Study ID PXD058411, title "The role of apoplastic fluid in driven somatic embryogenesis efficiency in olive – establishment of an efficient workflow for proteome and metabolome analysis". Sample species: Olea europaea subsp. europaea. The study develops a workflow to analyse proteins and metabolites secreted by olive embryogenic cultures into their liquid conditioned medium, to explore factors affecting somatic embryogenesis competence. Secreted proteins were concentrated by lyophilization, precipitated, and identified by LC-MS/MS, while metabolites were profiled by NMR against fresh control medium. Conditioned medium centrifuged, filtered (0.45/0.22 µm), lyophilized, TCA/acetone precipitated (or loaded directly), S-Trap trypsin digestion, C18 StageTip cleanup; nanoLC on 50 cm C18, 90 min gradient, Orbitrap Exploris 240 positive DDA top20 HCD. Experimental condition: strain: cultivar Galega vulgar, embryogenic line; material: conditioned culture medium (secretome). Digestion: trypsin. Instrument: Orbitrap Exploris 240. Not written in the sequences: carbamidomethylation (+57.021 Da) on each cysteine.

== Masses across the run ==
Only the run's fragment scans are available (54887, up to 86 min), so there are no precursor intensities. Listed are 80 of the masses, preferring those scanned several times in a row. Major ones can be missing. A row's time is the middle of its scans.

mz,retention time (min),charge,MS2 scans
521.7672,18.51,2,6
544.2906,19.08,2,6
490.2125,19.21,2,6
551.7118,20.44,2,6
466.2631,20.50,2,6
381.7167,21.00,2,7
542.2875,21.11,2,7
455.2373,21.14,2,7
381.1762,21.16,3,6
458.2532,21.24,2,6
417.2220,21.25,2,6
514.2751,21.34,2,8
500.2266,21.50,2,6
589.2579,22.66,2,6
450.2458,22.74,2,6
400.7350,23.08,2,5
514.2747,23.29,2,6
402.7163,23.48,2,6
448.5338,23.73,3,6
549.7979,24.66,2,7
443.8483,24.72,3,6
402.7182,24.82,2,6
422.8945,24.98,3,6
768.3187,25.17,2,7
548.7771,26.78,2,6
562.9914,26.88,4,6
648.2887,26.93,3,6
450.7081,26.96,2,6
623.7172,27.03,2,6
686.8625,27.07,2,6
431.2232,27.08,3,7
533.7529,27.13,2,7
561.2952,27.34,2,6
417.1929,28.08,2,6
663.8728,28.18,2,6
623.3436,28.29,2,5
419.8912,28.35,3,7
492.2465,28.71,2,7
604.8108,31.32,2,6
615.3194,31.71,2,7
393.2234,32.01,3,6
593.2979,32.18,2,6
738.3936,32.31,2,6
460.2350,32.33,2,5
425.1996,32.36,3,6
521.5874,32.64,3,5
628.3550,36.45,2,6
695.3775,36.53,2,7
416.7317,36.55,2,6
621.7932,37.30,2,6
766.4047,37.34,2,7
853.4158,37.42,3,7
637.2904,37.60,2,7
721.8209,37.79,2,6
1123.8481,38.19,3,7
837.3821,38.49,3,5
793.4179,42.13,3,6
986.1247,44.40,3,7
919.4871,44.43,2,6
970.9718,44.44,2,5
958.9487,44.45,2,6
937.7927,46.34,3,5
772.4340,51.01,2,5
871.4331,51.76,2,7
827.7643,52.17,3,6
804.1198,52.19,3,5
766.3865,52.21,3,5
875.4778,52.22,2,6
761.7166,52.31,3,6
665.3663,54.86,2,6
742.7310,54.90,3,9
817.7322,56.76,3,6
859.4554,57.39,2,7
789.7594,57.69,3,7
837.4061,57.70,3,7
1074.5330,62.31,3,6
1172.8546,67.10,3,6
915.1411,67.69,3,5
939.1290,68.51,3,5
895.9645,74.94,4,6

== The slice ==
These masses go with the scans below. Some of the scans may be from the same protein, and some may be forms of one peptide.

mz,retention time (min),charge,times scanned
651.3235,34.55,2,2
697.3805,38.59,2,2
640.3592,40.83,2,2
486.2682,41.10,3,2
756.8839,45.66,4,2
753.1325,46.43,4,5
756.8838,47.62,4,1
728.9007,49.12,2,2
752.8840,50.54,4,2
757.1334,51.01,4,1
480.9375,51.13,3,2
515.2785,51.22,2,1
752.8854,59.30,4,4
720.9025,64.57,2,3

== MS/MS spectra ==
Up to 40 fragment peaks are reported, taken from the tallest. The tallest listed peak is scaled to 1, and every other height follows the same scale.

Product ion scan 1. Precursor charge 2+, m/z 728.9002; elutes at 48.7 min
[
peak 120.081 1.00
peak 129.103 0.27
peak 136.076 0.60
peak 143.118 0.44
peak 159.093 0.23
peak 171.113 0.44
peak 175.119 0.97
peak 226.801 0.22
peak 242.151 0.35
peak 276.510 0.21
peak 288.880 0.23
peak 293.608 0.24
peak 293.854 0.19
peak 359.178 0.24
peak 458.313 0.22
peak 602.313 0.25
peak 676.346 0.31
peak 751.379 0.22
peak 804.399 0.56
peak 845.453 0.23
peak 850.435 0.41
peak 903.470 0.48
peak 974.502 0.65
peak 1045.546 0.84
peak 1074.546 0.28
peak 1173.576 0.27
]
Candidate sequences:
1) GILQAAVQGELW(+15.99)R - likely
From: Alpha-amylase (OLEA9_A107888, A0A8S0PKP6), if the peptide is right
Labelled peaks: 175.119 y1, 676.346 y5, 804.399 y6, 903.470 y7, 974.502 y8, 1045.546 y9, 171.113 b2, 143.118 a2, 242.151 internal-LQ, 159.093 W immonium

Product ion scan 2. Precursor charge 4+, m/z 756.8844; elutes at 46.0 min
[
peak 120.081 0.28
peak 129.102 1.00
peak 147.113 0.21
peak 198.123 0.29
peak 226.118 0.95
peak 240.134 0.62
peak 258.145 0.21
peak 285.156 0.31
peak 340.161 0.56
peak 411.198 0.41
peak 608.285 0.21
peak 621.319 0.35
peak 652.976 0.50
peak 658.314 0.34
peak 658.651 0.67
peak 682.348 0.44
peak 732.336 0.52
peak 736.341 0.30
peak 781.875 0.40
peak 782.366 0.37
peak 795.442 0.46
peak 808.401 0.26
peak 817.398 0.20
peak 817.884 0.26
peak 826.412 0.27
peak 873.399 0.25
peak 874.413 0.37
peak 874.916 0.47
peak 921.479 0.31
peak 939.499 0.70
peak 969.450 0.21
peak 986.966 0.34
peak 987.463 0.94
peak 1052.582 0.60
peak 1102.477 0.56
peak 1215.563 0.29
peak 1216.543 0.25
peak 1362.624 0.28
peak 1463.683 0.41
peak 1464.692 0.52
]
Candidate sequences:
1) EKPPGM(+15.99)IGILPQNAVTFIDNHDTGSTQK - probable
From: Alpha-amylase (OLEA9_A107888, A0A8S0PKP6)
Labelled peaks: 147.113 y1, 621.319 y6, 736.341 y7, 873.399 y8, 987.463 y9, 1102.477 y10, 1215.563 y11, 608.285 y11²⁺, 1362.624 y12, 1463.683 y13, 732.336 y13²⁺, 781.875 y14²⁺, 817.398 y15²⁺, 874.413 y16²⁺, 986.966 y18²⁺, 658.314 y18³⁺, 258.145 b2, 826.412 b8, 939.499 b9, 1052.582 b10, 129.102 y1-H2O, 969.450 y9-H2O, 240.134 b2-H2O, 808.401 b8-H2O, 921.479 b9-H2O, 198.123 internal-PQ-CO, 226.118 internal-PQ, 285.156 internal-NAV, 340.161 internal-PQN, 411.198 internal-PQNA, 120.081 F immonium, 658.651 y18³⁺ 13C, 874.916 y16²⁺ 13C, 1464.692 y13 13C

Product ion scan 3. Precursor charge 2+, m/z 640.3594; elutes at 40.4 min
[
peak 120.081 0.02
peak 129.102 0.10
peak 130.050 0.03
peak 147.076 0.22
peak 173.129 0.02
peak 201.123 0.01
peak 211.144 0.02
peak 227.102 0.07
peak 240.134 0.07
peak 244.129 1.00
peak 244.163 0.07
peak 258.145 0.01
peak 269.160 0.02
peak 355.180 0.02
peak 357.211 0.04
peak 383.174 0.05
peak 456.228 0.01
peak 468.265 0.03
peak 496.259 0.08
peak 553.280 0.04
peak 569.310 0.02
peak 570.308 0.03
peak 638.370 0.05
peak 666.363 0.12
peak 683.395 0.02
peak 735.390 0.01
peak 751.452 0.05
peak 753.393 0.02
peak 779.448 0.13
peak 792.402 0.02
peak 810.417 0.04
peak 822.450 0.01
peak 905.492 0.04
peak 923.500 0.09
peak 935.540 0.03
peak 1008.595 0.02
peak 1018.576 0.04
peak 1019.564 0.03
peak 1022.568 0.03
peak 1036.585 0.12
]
Candidate sequences:
1) EKPPGMIGILPQ - confident
From: Alpha-amylase (OLEA9_A107888, A0A8S0PKP6)
Labelled peaks: 147.076 y1, 244.129 y2, 357.211 y3, 1022.568 y10, 258.145 b2, 753.393 b7, 810.417 b8, 923.500 b9, 1036.585 b10, 130.050 y1-NH3, 227.102 y2-NH3, 240.134 b2-H2O, 735.390 b7-H2O, 792.402 b8-H2O, 905.492 b9-H2O, 1018.576 b10-H2O, 1019.564 b10-NH3, 1008.595 a10, 211.144 internal-LP, 383.174 internal-PPGM, 456.228 internal-PGMIG, 496.259 internal-PPGMI, 553.280 internal-PPGMIG, 569.310 internal-PGMIGI

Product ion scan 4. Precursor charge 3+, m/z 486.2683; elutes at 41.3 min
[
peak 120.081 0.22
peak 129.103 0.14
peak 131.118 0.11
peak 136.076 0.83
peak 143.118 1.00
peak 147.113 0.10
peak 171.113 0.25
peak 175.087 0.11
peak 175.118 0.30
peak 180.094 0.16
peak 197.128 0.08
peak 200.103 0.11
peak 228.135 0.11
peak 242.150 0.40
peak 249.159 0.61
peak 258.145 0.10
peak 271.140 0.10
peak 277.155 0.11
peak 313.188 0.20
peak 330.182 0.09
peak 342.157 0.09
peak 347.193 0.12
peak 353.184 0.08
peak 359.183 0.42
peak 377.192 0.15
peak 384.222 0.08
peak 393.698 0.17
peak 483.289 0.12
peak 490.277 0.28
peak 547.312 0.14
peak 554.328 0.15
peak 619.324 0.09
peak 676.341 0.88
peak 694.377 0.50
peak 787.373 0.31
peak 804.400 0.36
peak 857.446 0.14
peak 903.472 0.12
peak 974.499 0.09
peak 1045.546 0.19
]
Candidate sequences:
1) GILQAAVQGELW(+15.99)R - probable
From: Alpha-amylase (OLEA9_A107888, A0A8S0PKP6)
Labelled peaks: 175.118 y1, 377.192 y2, 490.277 y3, 619.324 y4, 676.341 y5, 804.400 y6, 903.472 y7, 974.499 y8, 1045.546 y9, 171.113 b2, 483.289 b5, 554.328 b6, 359.183 y2-H2O, 787.373 y6-NH3, 393.698 y6-H2O²⁺, 143.118 a2, 200.103 internal-QA, 228.135 internal-VQ, 242.150 internal-LQ, 271.140 internal-QAA, 313.188 internal-LQA, 384.222 internal-LQAA

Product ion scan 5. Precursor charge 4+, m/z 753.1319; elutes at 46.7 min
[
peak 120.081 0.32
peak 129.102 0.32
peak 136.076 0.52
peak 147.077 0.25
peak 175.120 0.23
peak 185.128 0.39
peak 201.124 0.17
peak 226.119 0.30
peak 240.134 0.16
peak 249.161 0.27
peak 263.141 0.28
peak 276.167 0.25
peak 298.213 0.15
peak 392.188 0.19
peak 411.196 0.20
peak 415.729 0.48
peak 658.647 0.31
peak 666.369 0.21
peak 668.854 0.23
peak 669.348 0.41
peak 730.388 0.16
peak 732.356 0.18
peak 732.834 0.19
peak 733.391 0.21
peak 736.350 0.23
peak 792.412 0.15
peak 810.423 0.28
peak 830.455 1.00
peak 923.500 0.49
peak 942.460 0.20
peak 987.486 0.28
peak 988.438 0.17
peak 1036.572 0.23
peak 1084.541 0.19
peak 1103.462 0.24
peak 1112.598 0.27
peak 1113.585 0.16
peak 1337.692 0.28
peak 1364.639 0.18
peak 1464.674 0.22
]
Candidate sequences:
1) EKPPGMIGILPQNAVTFIDN(+0.98)HDTGSTQK - probable
From: Alpha-amylase (OLEA9_A107888, A0A8S0PKP6)
Labelled peaks: 736.350 y7, 988.438 y9, 1103.462 y10, 1464.674 y13, 732.834 y13²⁺, 658.647 y18³⁺, 810.423 b8, 923.500 b9, 129.102 y1-H2O, 240.134 b2-H2O, 792.412 b8-H2O, 120.081 F immonium

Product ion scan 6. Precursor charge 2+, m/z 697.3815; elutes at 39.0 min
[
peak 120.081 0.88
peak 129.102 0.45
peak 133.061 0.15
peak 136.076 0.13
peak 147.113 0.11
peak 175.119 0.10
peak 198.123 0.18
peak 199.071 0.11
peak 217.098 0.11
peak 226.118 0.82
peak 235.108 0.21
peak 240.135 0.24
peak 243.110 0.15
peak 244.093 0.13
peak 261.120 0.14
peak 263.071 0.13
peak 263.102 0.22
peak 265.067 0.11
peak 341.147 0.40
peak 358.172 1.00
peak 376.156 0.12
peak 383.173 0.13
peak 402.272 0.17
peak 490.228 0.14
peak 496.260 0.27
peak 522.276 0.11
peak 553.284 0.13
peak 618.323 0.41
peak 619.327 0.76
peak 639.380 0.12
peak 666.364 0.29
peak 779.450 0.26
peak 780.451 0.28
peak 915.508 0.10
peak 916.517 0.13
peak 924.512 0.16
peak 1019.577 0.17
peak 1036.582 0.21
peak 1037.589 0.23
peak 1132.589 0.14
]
Against scan 3, the neutral mass is about 114.04 Da heavier. Recurring here: scan 3's b10. Shifted by that mass: scan 3's y1 to 261.120 (y2 here), y2 to 358.172 (y3 here).
Candidate sequences:
1) EKPPGMIGILPQN - likely
From: Alpha-amylase (OLEA9_A107888, A0A8S0PKP6), if the peptide is right
Labelled peaks: 133.061 y1, 261.120 y2, 358.172 y3, 1036.582 b10, 243.110 y2-H2O, 244.093 y2-NH3, 341.147 y3-NH3, 240.135 b2-H2O, 1019.577 b10-NH3, 383.173 internal-PPGM, 496.260 internal-PPGMI, 553.284 internal-PPGMIG, 1037.589 b10 13C

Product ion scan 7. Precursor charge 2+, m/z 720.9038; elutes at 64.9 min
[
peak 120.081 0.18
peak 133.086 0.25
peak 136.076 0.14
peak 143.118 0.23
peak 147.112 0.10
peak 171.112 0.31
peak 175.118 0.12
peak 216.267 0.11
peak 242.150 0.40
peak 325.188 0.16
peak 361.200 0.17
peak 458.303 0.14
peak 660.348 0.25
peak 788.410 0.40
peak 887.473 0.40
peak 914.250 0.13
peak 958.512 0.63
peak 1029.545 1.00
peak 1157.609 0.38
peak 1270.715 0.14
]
Compared with scan 4, the neutral mass is about 15.99 Da lighter. The peaks in common include that scan's b2 and y1. Moved by the same mass: that scan's y2 to 361.200, y5 to 660.348, y6 to 788.410, y7 to 887.473, y8 to 958.512.
Candidate sequences:
1) GILQAAVQGELWR - confident
From: Alpha-amylase (OLEA9_A107888, A0A8S0PKP6)
Labelled peaks: 175.118 y1, 361.200 y2, 660.348 y5, 788.410 y6, 887.473 y7, 958.512 y8, 1029.545 y9, 1157.609 y10, 1270.715 y11, 171.112 b2, 143.118 a2, 242.150 internal-LQ

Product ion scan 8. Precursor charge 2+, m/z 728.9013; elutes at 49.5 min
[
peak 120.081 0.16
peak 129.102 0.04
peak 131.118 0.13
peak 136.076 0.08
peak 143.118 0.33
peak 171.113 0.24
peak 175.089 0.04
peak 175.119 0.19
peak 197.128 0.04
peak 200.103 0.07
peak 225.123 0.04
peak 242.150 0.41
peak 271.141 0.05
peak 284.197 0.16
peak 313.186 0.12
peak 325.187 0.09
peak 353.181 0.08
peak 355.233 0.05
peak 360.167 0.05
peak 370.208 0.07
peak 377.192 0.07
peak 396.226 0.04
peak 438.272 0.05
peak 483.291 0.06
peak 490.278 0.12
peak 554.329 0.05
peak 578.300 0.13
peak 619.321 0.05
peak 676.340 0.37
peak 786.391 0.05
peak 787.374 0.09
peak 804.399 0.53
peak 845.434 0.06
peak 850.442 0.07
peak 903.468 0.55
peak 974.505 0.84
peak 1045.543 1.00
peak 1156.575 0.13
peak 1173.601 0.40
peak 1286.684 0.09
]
The same neutral mass as scan 4, at another charge, but 8 min later. The peaks in common include scan 4's y2, y3, y4, y5, y6, y7, y8 and y9.
Candidate sequences:
1) GILQAAVQGELW(+15.99)R - probable
From: Alpha-amylase (OLEA9_A107888, A0A8S0PKP6)
Labelled peaks: 175.119 y1, 377.192 y2, 490.278 y3, 619.321 y4, 676.340 y5, 804.399 y6, 903.468 y7, 974.505 y8, 1045.543 y9, 1173.601 y10, 1286.684 y11, 171.113 b2, 284.197 b3, 483.291 b5, 554.329 b6, 360.167 y2-NH3, 786.391 y6-H2O, 787.374 y6-NH3, 1156.575 y10-NH3, 578.300 y10-H2O²⁺, 143.118 a2, 200.103 internal-QA, 242.150 internal-LQ, 271.141 internal-QAA, 313.186 internal-LQA, 355.233 internal-ILQ, 370.208 internal-QAAV

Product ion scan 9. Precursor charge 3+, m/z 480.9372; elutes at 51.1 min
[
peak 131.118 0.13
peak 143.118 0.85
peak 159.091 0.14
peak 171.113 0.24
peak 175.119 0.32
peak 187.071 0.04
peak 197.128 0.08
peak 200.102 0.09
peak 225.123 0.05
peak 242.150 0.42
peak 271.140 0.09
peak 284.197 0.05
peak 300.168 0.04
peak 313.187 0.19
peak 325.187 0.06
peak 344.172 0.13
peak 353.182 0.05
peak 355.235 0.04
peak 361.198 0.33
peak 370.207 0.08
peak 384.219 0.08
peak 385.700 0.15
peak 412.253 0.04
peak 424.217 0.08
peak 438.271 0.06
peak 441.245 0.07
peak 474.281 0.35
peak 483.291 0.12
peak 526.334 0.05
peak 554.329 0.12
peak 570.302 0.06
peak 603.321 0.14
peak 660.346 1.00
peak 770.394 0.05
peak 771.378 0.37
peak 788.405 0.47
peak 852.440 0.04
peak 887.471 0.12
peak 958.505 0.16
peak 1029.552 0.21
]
Same neutral mass as scan 7, in a different charge state, but 14 min earlier. The peaks in common include scan 7's b2, y1, y2, y5, y6, y7, y8 and y9.
Candidate sequences:
1) GILQAAVQGELWR - confident
From: Alpha-amylase (OLEA9_A107888, A0A8S0PKP6)
Labelled peaks: 175.119 y1, 361.198 y2, 474.281 y3, 603.321 y4, 660.346 y5, 788.405 y6, 887.471 y7, 958.505 y8, 1029.552 y9, 171.113 b2, 284.197 b3, 412.253 b4, 483.291 b5, 554.329 b6, 344.172 y2-NH3, 770.394 y6-H2O, 771.378 y6-NH3, 385.700 y6-H2O²⁺, 570.302 y10-H2O²⁺, 143.118 a2, 526.334 a6, 187.071 internal-GE, 200.102 internal-QA, 242.150 internal-LQ, 271.140 internal-QAA, 300.168 internal-LW, 313.187 internal-LQA, 355.235 internal-ILQ, 370.207 internal-QAAV, 159.091 W immonium

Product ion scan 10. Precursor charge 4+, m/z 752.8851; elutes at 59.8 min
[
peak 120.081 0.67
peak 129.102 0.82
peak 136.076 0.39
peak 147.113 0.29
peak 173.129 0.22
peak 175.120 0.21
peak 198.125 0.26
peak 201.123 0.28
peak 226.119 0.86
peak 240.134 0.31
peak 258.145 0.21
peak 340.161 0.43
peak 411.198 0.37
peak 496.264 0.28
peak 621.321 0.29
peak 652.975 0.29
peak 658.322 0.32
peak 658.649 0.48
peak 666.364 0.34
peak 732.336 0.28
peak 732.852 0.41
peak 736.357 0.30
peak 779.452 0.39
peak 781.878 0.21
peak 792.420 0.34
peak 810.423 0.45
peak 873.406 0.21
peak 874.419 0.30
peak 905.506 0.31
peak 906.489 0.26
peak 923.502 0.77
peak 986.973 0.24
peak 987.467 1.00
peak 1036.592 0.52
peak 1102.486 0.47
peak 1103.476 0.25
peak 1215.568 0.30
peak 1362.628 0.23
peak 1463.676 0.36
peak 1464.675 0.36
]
Relative to scan 5, the neutral mass is about 0.99 Da lighter. Recurring here: scan 5's b8, b9 and y7. Shifted by that mass, divided by the ion's charge: that scan's y9 to 987.467, y10 to 1102.486, y13 to 1463.676, y13²⁺ to 732.336, y18³⁺ to 658.322.
Candidate sequences:
1) EKPPGMIGILPQNAVTFIDNHDTGSTQK - confident
From: Alpha-amylase (OLEA9_A107888, A0A8S0PKP6)
Labelled peaks: 147.113 y1, 621.321 y6, 736.357 y7, 873.406 y8, 987.467 y9, 1102.486 y10, 1215.568 y11, 1362.628 y12, 1463.676 y13, 732.336 y13²⁺, 781.878 y14²⁺, 874.419 y16²⁺, 986.973 y18²⁺, 658.322 y18³⁺, 258.145 b2, 810.423 b8, 923.502 b9, 1036.592 b10, 129.102 y1-H2O, 240.134 b2-H2O, 792.420 b8-H2O, 905.506 b9-H2O, 906.489 b9-NH3, 173.129 internal-VT-CO, 198.125 internal-PQ-CO, 201.123 internal-VT, 226.119 internal-PQ, 340.161 internal-PQN, 411.198 internal-PQNA, 496.264 internal-PPGMI, 120.081 F immonium, 1464.675 y13 13C

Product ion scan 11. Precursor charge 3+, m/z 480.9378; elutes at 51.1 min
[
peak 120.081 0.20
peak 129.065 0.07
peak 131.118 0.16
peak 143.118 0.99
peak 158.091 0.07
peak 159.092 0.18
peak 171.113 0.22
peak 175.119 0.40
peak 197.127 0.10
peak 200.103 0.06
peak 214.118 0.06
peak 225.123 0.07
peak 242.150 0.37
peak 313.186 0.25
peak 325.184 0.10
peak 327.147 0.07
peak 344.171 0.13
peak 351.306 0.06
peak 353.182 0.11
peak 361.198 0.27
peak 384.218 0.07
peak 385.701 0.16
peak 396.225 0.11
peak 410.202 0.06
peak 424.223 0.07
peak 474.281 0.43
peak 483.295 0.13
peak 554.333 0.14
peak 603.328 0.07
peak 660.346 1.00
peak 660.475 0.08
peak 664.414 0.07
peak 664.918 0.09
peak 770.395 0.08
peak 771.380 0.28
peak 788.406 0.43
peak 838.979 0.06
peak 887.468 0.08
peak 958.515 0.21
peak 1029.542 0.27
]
The same neutral mass as scan 7, at another charge, but 14 min earlier. The peaks in common include that scan's b2, y1, y2, y5, y6, y7, y8 and y9.
Candidate sequences:
1) GILQAAVQGELWR - confident
From: Alpha-amylase (OLEA9_A107888, A0A8S0PKP6)
Labelled peaks: 175.119 y1, 361.198 y2, 474.281 y3, 603.328 y4, 660.346 y5, 788.406 y6, 887.468 y7, 958.515 y8, 1029.542 y9, 171.113 b2, 483.295 b5, 554.333 b6, 158.091 y1-NH3, 344.171 y2-NH3, 770.395 y6-H2O, 771.380 y6-NH3, 385.701 y6-H2O²⁺, 143.118 a2, 200.103 internal-QA, 242.150 internal-LQ, 313.186 internal-LQA, 159.092 W immonium

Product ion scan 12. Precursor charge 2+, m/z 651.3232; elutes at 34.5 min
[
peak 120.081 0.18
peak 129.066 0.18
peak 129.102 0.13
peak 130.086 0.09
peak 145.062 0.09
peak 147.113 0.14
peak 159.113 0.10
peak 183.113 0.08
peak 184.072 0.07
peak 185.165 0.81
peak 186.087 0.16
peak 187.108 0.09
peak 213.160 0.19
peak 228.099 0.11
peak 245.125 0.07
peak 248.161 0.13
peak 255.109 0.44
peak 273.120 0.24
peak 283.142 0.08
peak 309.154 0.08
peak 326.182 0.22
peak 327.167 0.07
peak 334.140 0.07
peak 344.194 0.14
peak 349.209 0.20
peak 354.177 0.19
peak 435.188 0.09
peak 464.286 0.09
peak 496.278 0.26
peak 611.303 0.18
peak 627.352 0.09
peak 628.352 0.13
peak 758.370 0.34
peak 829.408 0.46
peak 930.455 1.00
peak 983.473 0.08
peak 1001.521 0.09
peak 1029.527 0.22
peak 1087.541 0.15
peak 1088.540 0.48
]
Candidate sequences:
1) AGGSVTAFDFTTK - confident
From: Alpha-amylase (OLEA9_A107888, A0A8S0PKP6)
Labelled peaks: 147.113 y1, 248.161 y2, 349.209 y3, 496.278 y4, 611.303 y5, 758.370 y6, 829.408 y7, 930.455 y8, 1029.527 y9, 129.066 b2, 186.087 b3, 273.120 b4, 129.102 y1-H2O, 130.086 y1-NH3, 255.109 b4-H2O, 354.177 b5-H2O, 245.125 a4, 145.062 internal-GS, 159.113 internal-SV-CO, 187.108 internal-SV, 334.140 internal-AFD, 435.188 internal-TAFD, 120.081 F immonium

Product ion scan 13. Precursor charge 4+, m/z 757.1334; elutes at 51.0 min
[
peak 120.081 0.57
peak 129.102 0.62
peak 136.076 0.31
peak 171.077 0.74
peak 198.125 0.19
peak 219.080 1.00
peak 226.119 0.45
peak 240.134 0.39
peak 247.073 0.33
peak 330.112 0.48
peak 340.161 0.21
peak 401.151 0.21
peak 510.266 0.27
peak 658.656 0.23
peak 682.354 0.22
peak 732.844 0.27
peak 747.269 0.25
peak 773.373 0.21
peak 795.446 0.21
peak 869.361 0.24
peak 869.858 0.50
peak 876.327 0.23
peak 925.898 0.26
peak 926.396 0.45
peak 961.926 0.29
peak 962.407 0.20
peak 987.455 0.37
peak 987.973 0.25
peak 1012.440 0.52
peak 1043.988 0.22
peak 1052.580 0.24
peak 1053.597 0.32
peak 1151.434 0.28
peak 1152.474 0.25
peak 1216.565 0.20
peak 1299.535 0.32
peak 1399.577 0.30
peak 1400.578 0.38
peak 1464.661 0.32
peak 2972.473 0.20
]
Candidate sequences:
1) EKPPGM(+15.99)IGILPQNAVTFIDN(+0.98)HDTGSTQK - unlikely
2) EKPP(+15.99)GMIGILPQNAVTFIDN(+0.98)HDTGSTQK - unlikely
3) EKPPGM(+15.99)IGILPQNAVTFIDNHDTGSTQ(+0.98)K - unlikely
These differ only in where the modification sits.
From: Alpha-amylase (OLEA9_A107888, A0A8S0PKP6), if the peptide is right
Labelled peaks for the leading candidate: 1216.565 y11, 1464.661 y13, 732.844 y13²⁺, 987.455 y18²⁺, 658.656 y18³⁺, 1043.988 y19²⁺, 1052.580 b10, 129.102 y1-H2O, 773.373 y14-H2O²⁺, 240.134 b2-H2O, 340.161 internal-PQN, 510.266 internal-PQNAV, 120.081 F immonium

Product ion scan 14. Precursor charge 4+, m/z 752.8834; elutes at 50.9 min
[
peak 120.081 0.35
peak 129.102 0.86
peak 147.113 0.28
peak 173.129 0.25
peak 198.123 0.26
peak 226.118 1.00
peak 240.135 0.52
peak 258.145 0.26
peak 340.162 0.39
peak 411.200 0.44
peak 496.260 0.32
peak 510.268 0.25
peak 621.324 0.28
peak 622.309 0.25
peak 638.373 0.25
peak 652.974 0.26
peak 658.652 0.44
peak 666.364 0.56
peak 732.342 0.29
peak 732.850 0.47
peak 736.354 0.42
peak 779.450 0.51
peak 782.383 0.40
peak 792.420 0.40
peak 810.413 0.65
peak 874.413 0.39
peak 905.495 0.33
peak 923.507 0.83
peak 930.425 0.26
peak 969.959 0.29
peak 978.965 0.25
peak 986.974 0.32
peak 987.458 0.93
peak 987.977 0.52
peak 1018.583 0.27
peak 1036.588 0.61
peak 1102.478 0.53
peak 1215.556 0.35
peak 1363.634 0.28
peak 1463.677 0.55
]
Same precursor as scan 10, but 9 min earlier. The peaks in common include scan 10's y7, y9, y10, y11, y13, y13²⁺, y16²⁺ and y18²⁺.
Candidate sequences:
1) EKPPGMIGILPQNAVTFIDNHDTGSTQK - probable
From: Alpha-amylase (OLEA9_A107888, A0A8S0PKP6)
Labelled peaks: 147.113 y1, 621.324 y6, 736.354 y7, 987.458 y9, 1102.478 y10, 1215.556 y11, 1463.677 y13, 732.342 y13²⁺, 874.413 y16²⁺, 986.974 y18²⁺, 258.145 b2, 810.413 b8, 923.507 b9, 1036.588 b10, 129.102 y1-H2O, 240.135 b2-H2O, 622.309 b6-H2O, 792.420 b8-H2O, 905.495 b9-H2O, 1018.583 b10-H2O, 198.123 internal-PQ-CO, 226.118 internal-PQ, 340.162 internal-PQN, 411.200 internal-PQNA, 496.260 internal-PPGMI, 510.268 internal-PQNAV, 120.081 F immonium, 732.850 y13²⁺ 13C

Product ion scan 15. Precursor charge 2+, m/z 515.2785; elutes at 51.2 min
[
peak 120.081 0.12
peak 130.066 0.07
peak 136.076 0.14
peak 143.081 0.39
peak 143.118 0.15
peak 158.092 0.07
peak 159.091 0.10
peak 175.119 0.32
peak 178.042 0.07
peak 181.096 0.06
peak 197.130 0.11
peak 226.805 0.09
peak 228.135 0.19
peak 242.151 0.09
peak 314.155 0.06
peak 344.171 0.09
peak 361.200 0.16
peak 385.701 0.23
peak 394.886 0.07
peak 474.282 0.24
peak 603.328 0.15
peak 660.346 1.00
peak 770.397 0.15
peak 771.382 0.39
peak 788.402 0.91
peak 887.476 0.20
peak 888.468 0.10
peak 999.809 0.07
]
Compared with scan 9, this peptide measures about 411.25 Da lighter. Recurring here: scan 9's y1, y2, y3, y4, y5, y6 and y7. Moved by the same mass: scan 9's b6 to 143.081 (b2 here).
Candidate sequences:
1) AAVQGELWR - confident
From: Alpha-amylase (OLEA9_A107888, A0A8S0PKP6)
Labelled peaks: 175.119 y1, 361.200 y2, 474.282 y3, 603.328 y4, 660.346 y5, 788.402 y6, 887.476 y7, 143.081 b2, 242.151 b3, 158.092 y1-NH3, 344.171 y2-NH3, 770.397 y6-H2O, 771.382 y6-NH3, 385.701 y6-H2O²⁺, 228.135 internal-VQ, 159.091 W immonium

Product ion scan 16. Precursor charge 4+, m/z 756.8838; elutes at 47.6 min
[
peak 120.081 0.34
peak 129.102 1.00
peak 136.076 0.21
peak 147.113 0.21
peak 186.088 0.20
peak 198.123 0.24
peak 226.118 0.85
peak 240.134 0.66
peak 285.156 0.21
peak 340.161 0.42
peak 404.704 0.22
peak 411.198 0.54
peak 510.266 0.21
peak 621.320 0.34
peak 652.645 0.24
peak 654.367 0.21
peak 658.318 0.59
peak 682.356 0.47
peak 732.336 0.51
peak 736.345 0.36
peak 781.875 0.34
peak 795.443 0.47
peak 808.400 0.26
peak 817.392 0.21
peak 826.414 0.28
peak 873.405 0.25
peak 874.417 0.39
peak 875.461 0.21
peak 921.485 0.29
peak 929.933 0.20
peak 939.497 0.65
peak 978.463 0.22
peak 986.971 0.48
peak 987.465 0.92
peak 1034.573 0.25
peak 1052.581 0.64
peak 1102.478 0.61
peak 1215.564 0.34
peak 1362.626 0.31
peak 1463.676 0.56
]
The same precursor as scan 2, but 2 min later. The peaks in common include that scan's y12, y13, y13²⁺, y14²⁺, y15²⁺, y16²⁺, y18²⁺ and y18³⁺.
Candidate sequences:
1) EKPPGM(+15.99)IGILPQNAVTFIDNHDTGSTQK - probable
From: Alpha-amylase (OLEA9_A107888, A0A8S0PKP6)
Labelled peaks: 147.113 y1, 621.320 y6, 736.345 y7, 873.405 y8, 1102.478 y10, 1215.564 y11, 1362.626 y12, 1463.676 y13, 732.336 y13²⁺, 781.875 y14²⁺, 817.392 y15²⁺, 874.417 y16²⁺, 986.971 y18²⁺, 658.318 y18³⁺, 826.414 b8, 939.497 b9, 1052.581 b10, 129.102 y1-H2O, 929.933 y17-NH3²⁺, 978.463 y18-NH3²⁺, 240.134 b2-H2O, 808.400 b8-H2O, 404.704 b8-H2O²⁺, 921.485 b9-H2O, 1034.573 b10-H2O, 186.088 internal-NA, 198.123 internal-PQ-CO, 226.118 internal-PQ, 285.156 internal-NAV, 340.161 internal-PQN, 411.198 internal-PQNA, 510.266 internal-PQNAV, 120.081 F immonium, 987.465 y18²⁺ 13C

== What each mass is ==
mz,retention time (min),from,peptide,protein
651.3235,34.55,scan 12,AGGSVTAFDFTTK,Alpha-amylase (A0A8S0PKP6)
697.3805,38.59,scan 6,EKPPGMIGILPQN (uncertain),"Alpha-amylase (A0A8S0PKP6), if the peptide is right"
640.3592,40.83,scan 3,EKPPGMIGILPQ,Alpha-amylase (A0A8S0PKP6)
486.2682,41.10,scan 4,GILQAAVQGELW(+15.99)R,Alpha-amylase (A0A8S0PKP6)
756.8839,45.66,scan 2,EKPPGM(+15.99)IGILPQNAVTFIDNHDTGSTQK,Alpha-amylase (A0A8S0PKP6)
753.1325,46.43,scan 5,EKPPGMIGILPQNAVTFIDN(+0.98)HDTGSTQK,Alpha-amylase (A0A8S0PKP6)
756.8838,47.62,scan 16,EKPPGM(+15.99)IGILPQNAVTFIDNHDTGSTQK,Alpha-amylase (A0A8S0PKP6)
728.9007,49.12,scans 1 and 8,GILQAAVQGELW(+15.99)R,Alpha-amylase (A0A8S0PKP6)
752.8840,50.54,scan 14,EKPPGMIGILPQNAVTFIDNHDTGSTQK,Alpha-amylase (A0A8S0PKP6)
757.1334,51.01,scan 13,EKPPGM(+15.99)IGILPQNAVTFIDN(+0.98)HDTGSTQK (only a guess),"Alpha-amylase (A0A8S0PKP6), if the peptide is right"
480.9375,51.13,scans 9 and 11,GILQAAVQGELWR,Alpha-amylase (A0A8S0PKP6)
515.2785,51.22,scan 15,AAVQGELWR,Alpha-amylase (A0A8S0PKP6)
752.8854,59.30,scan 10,EKPPGMIGILPQNAVTFIDNHDTGSTQK,Alpha-amylase (A0A8S0PKP6)
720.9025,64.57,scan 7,GILQAAVQGELWR,Alpha-amylase (A0A8S0PKP6)

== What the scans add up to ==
- Scans 2, 3, 4, 5, 7, 8, 9, 10, 11, 12, 14, 15 and 16: 5 peptides of Alpha-amylase (OLEA9_A107888, A0A8S0PKP6). These scans cover residues 259-284 and 290-317 of its 426 residues. Scans 1, 6 and 13 may belong here too.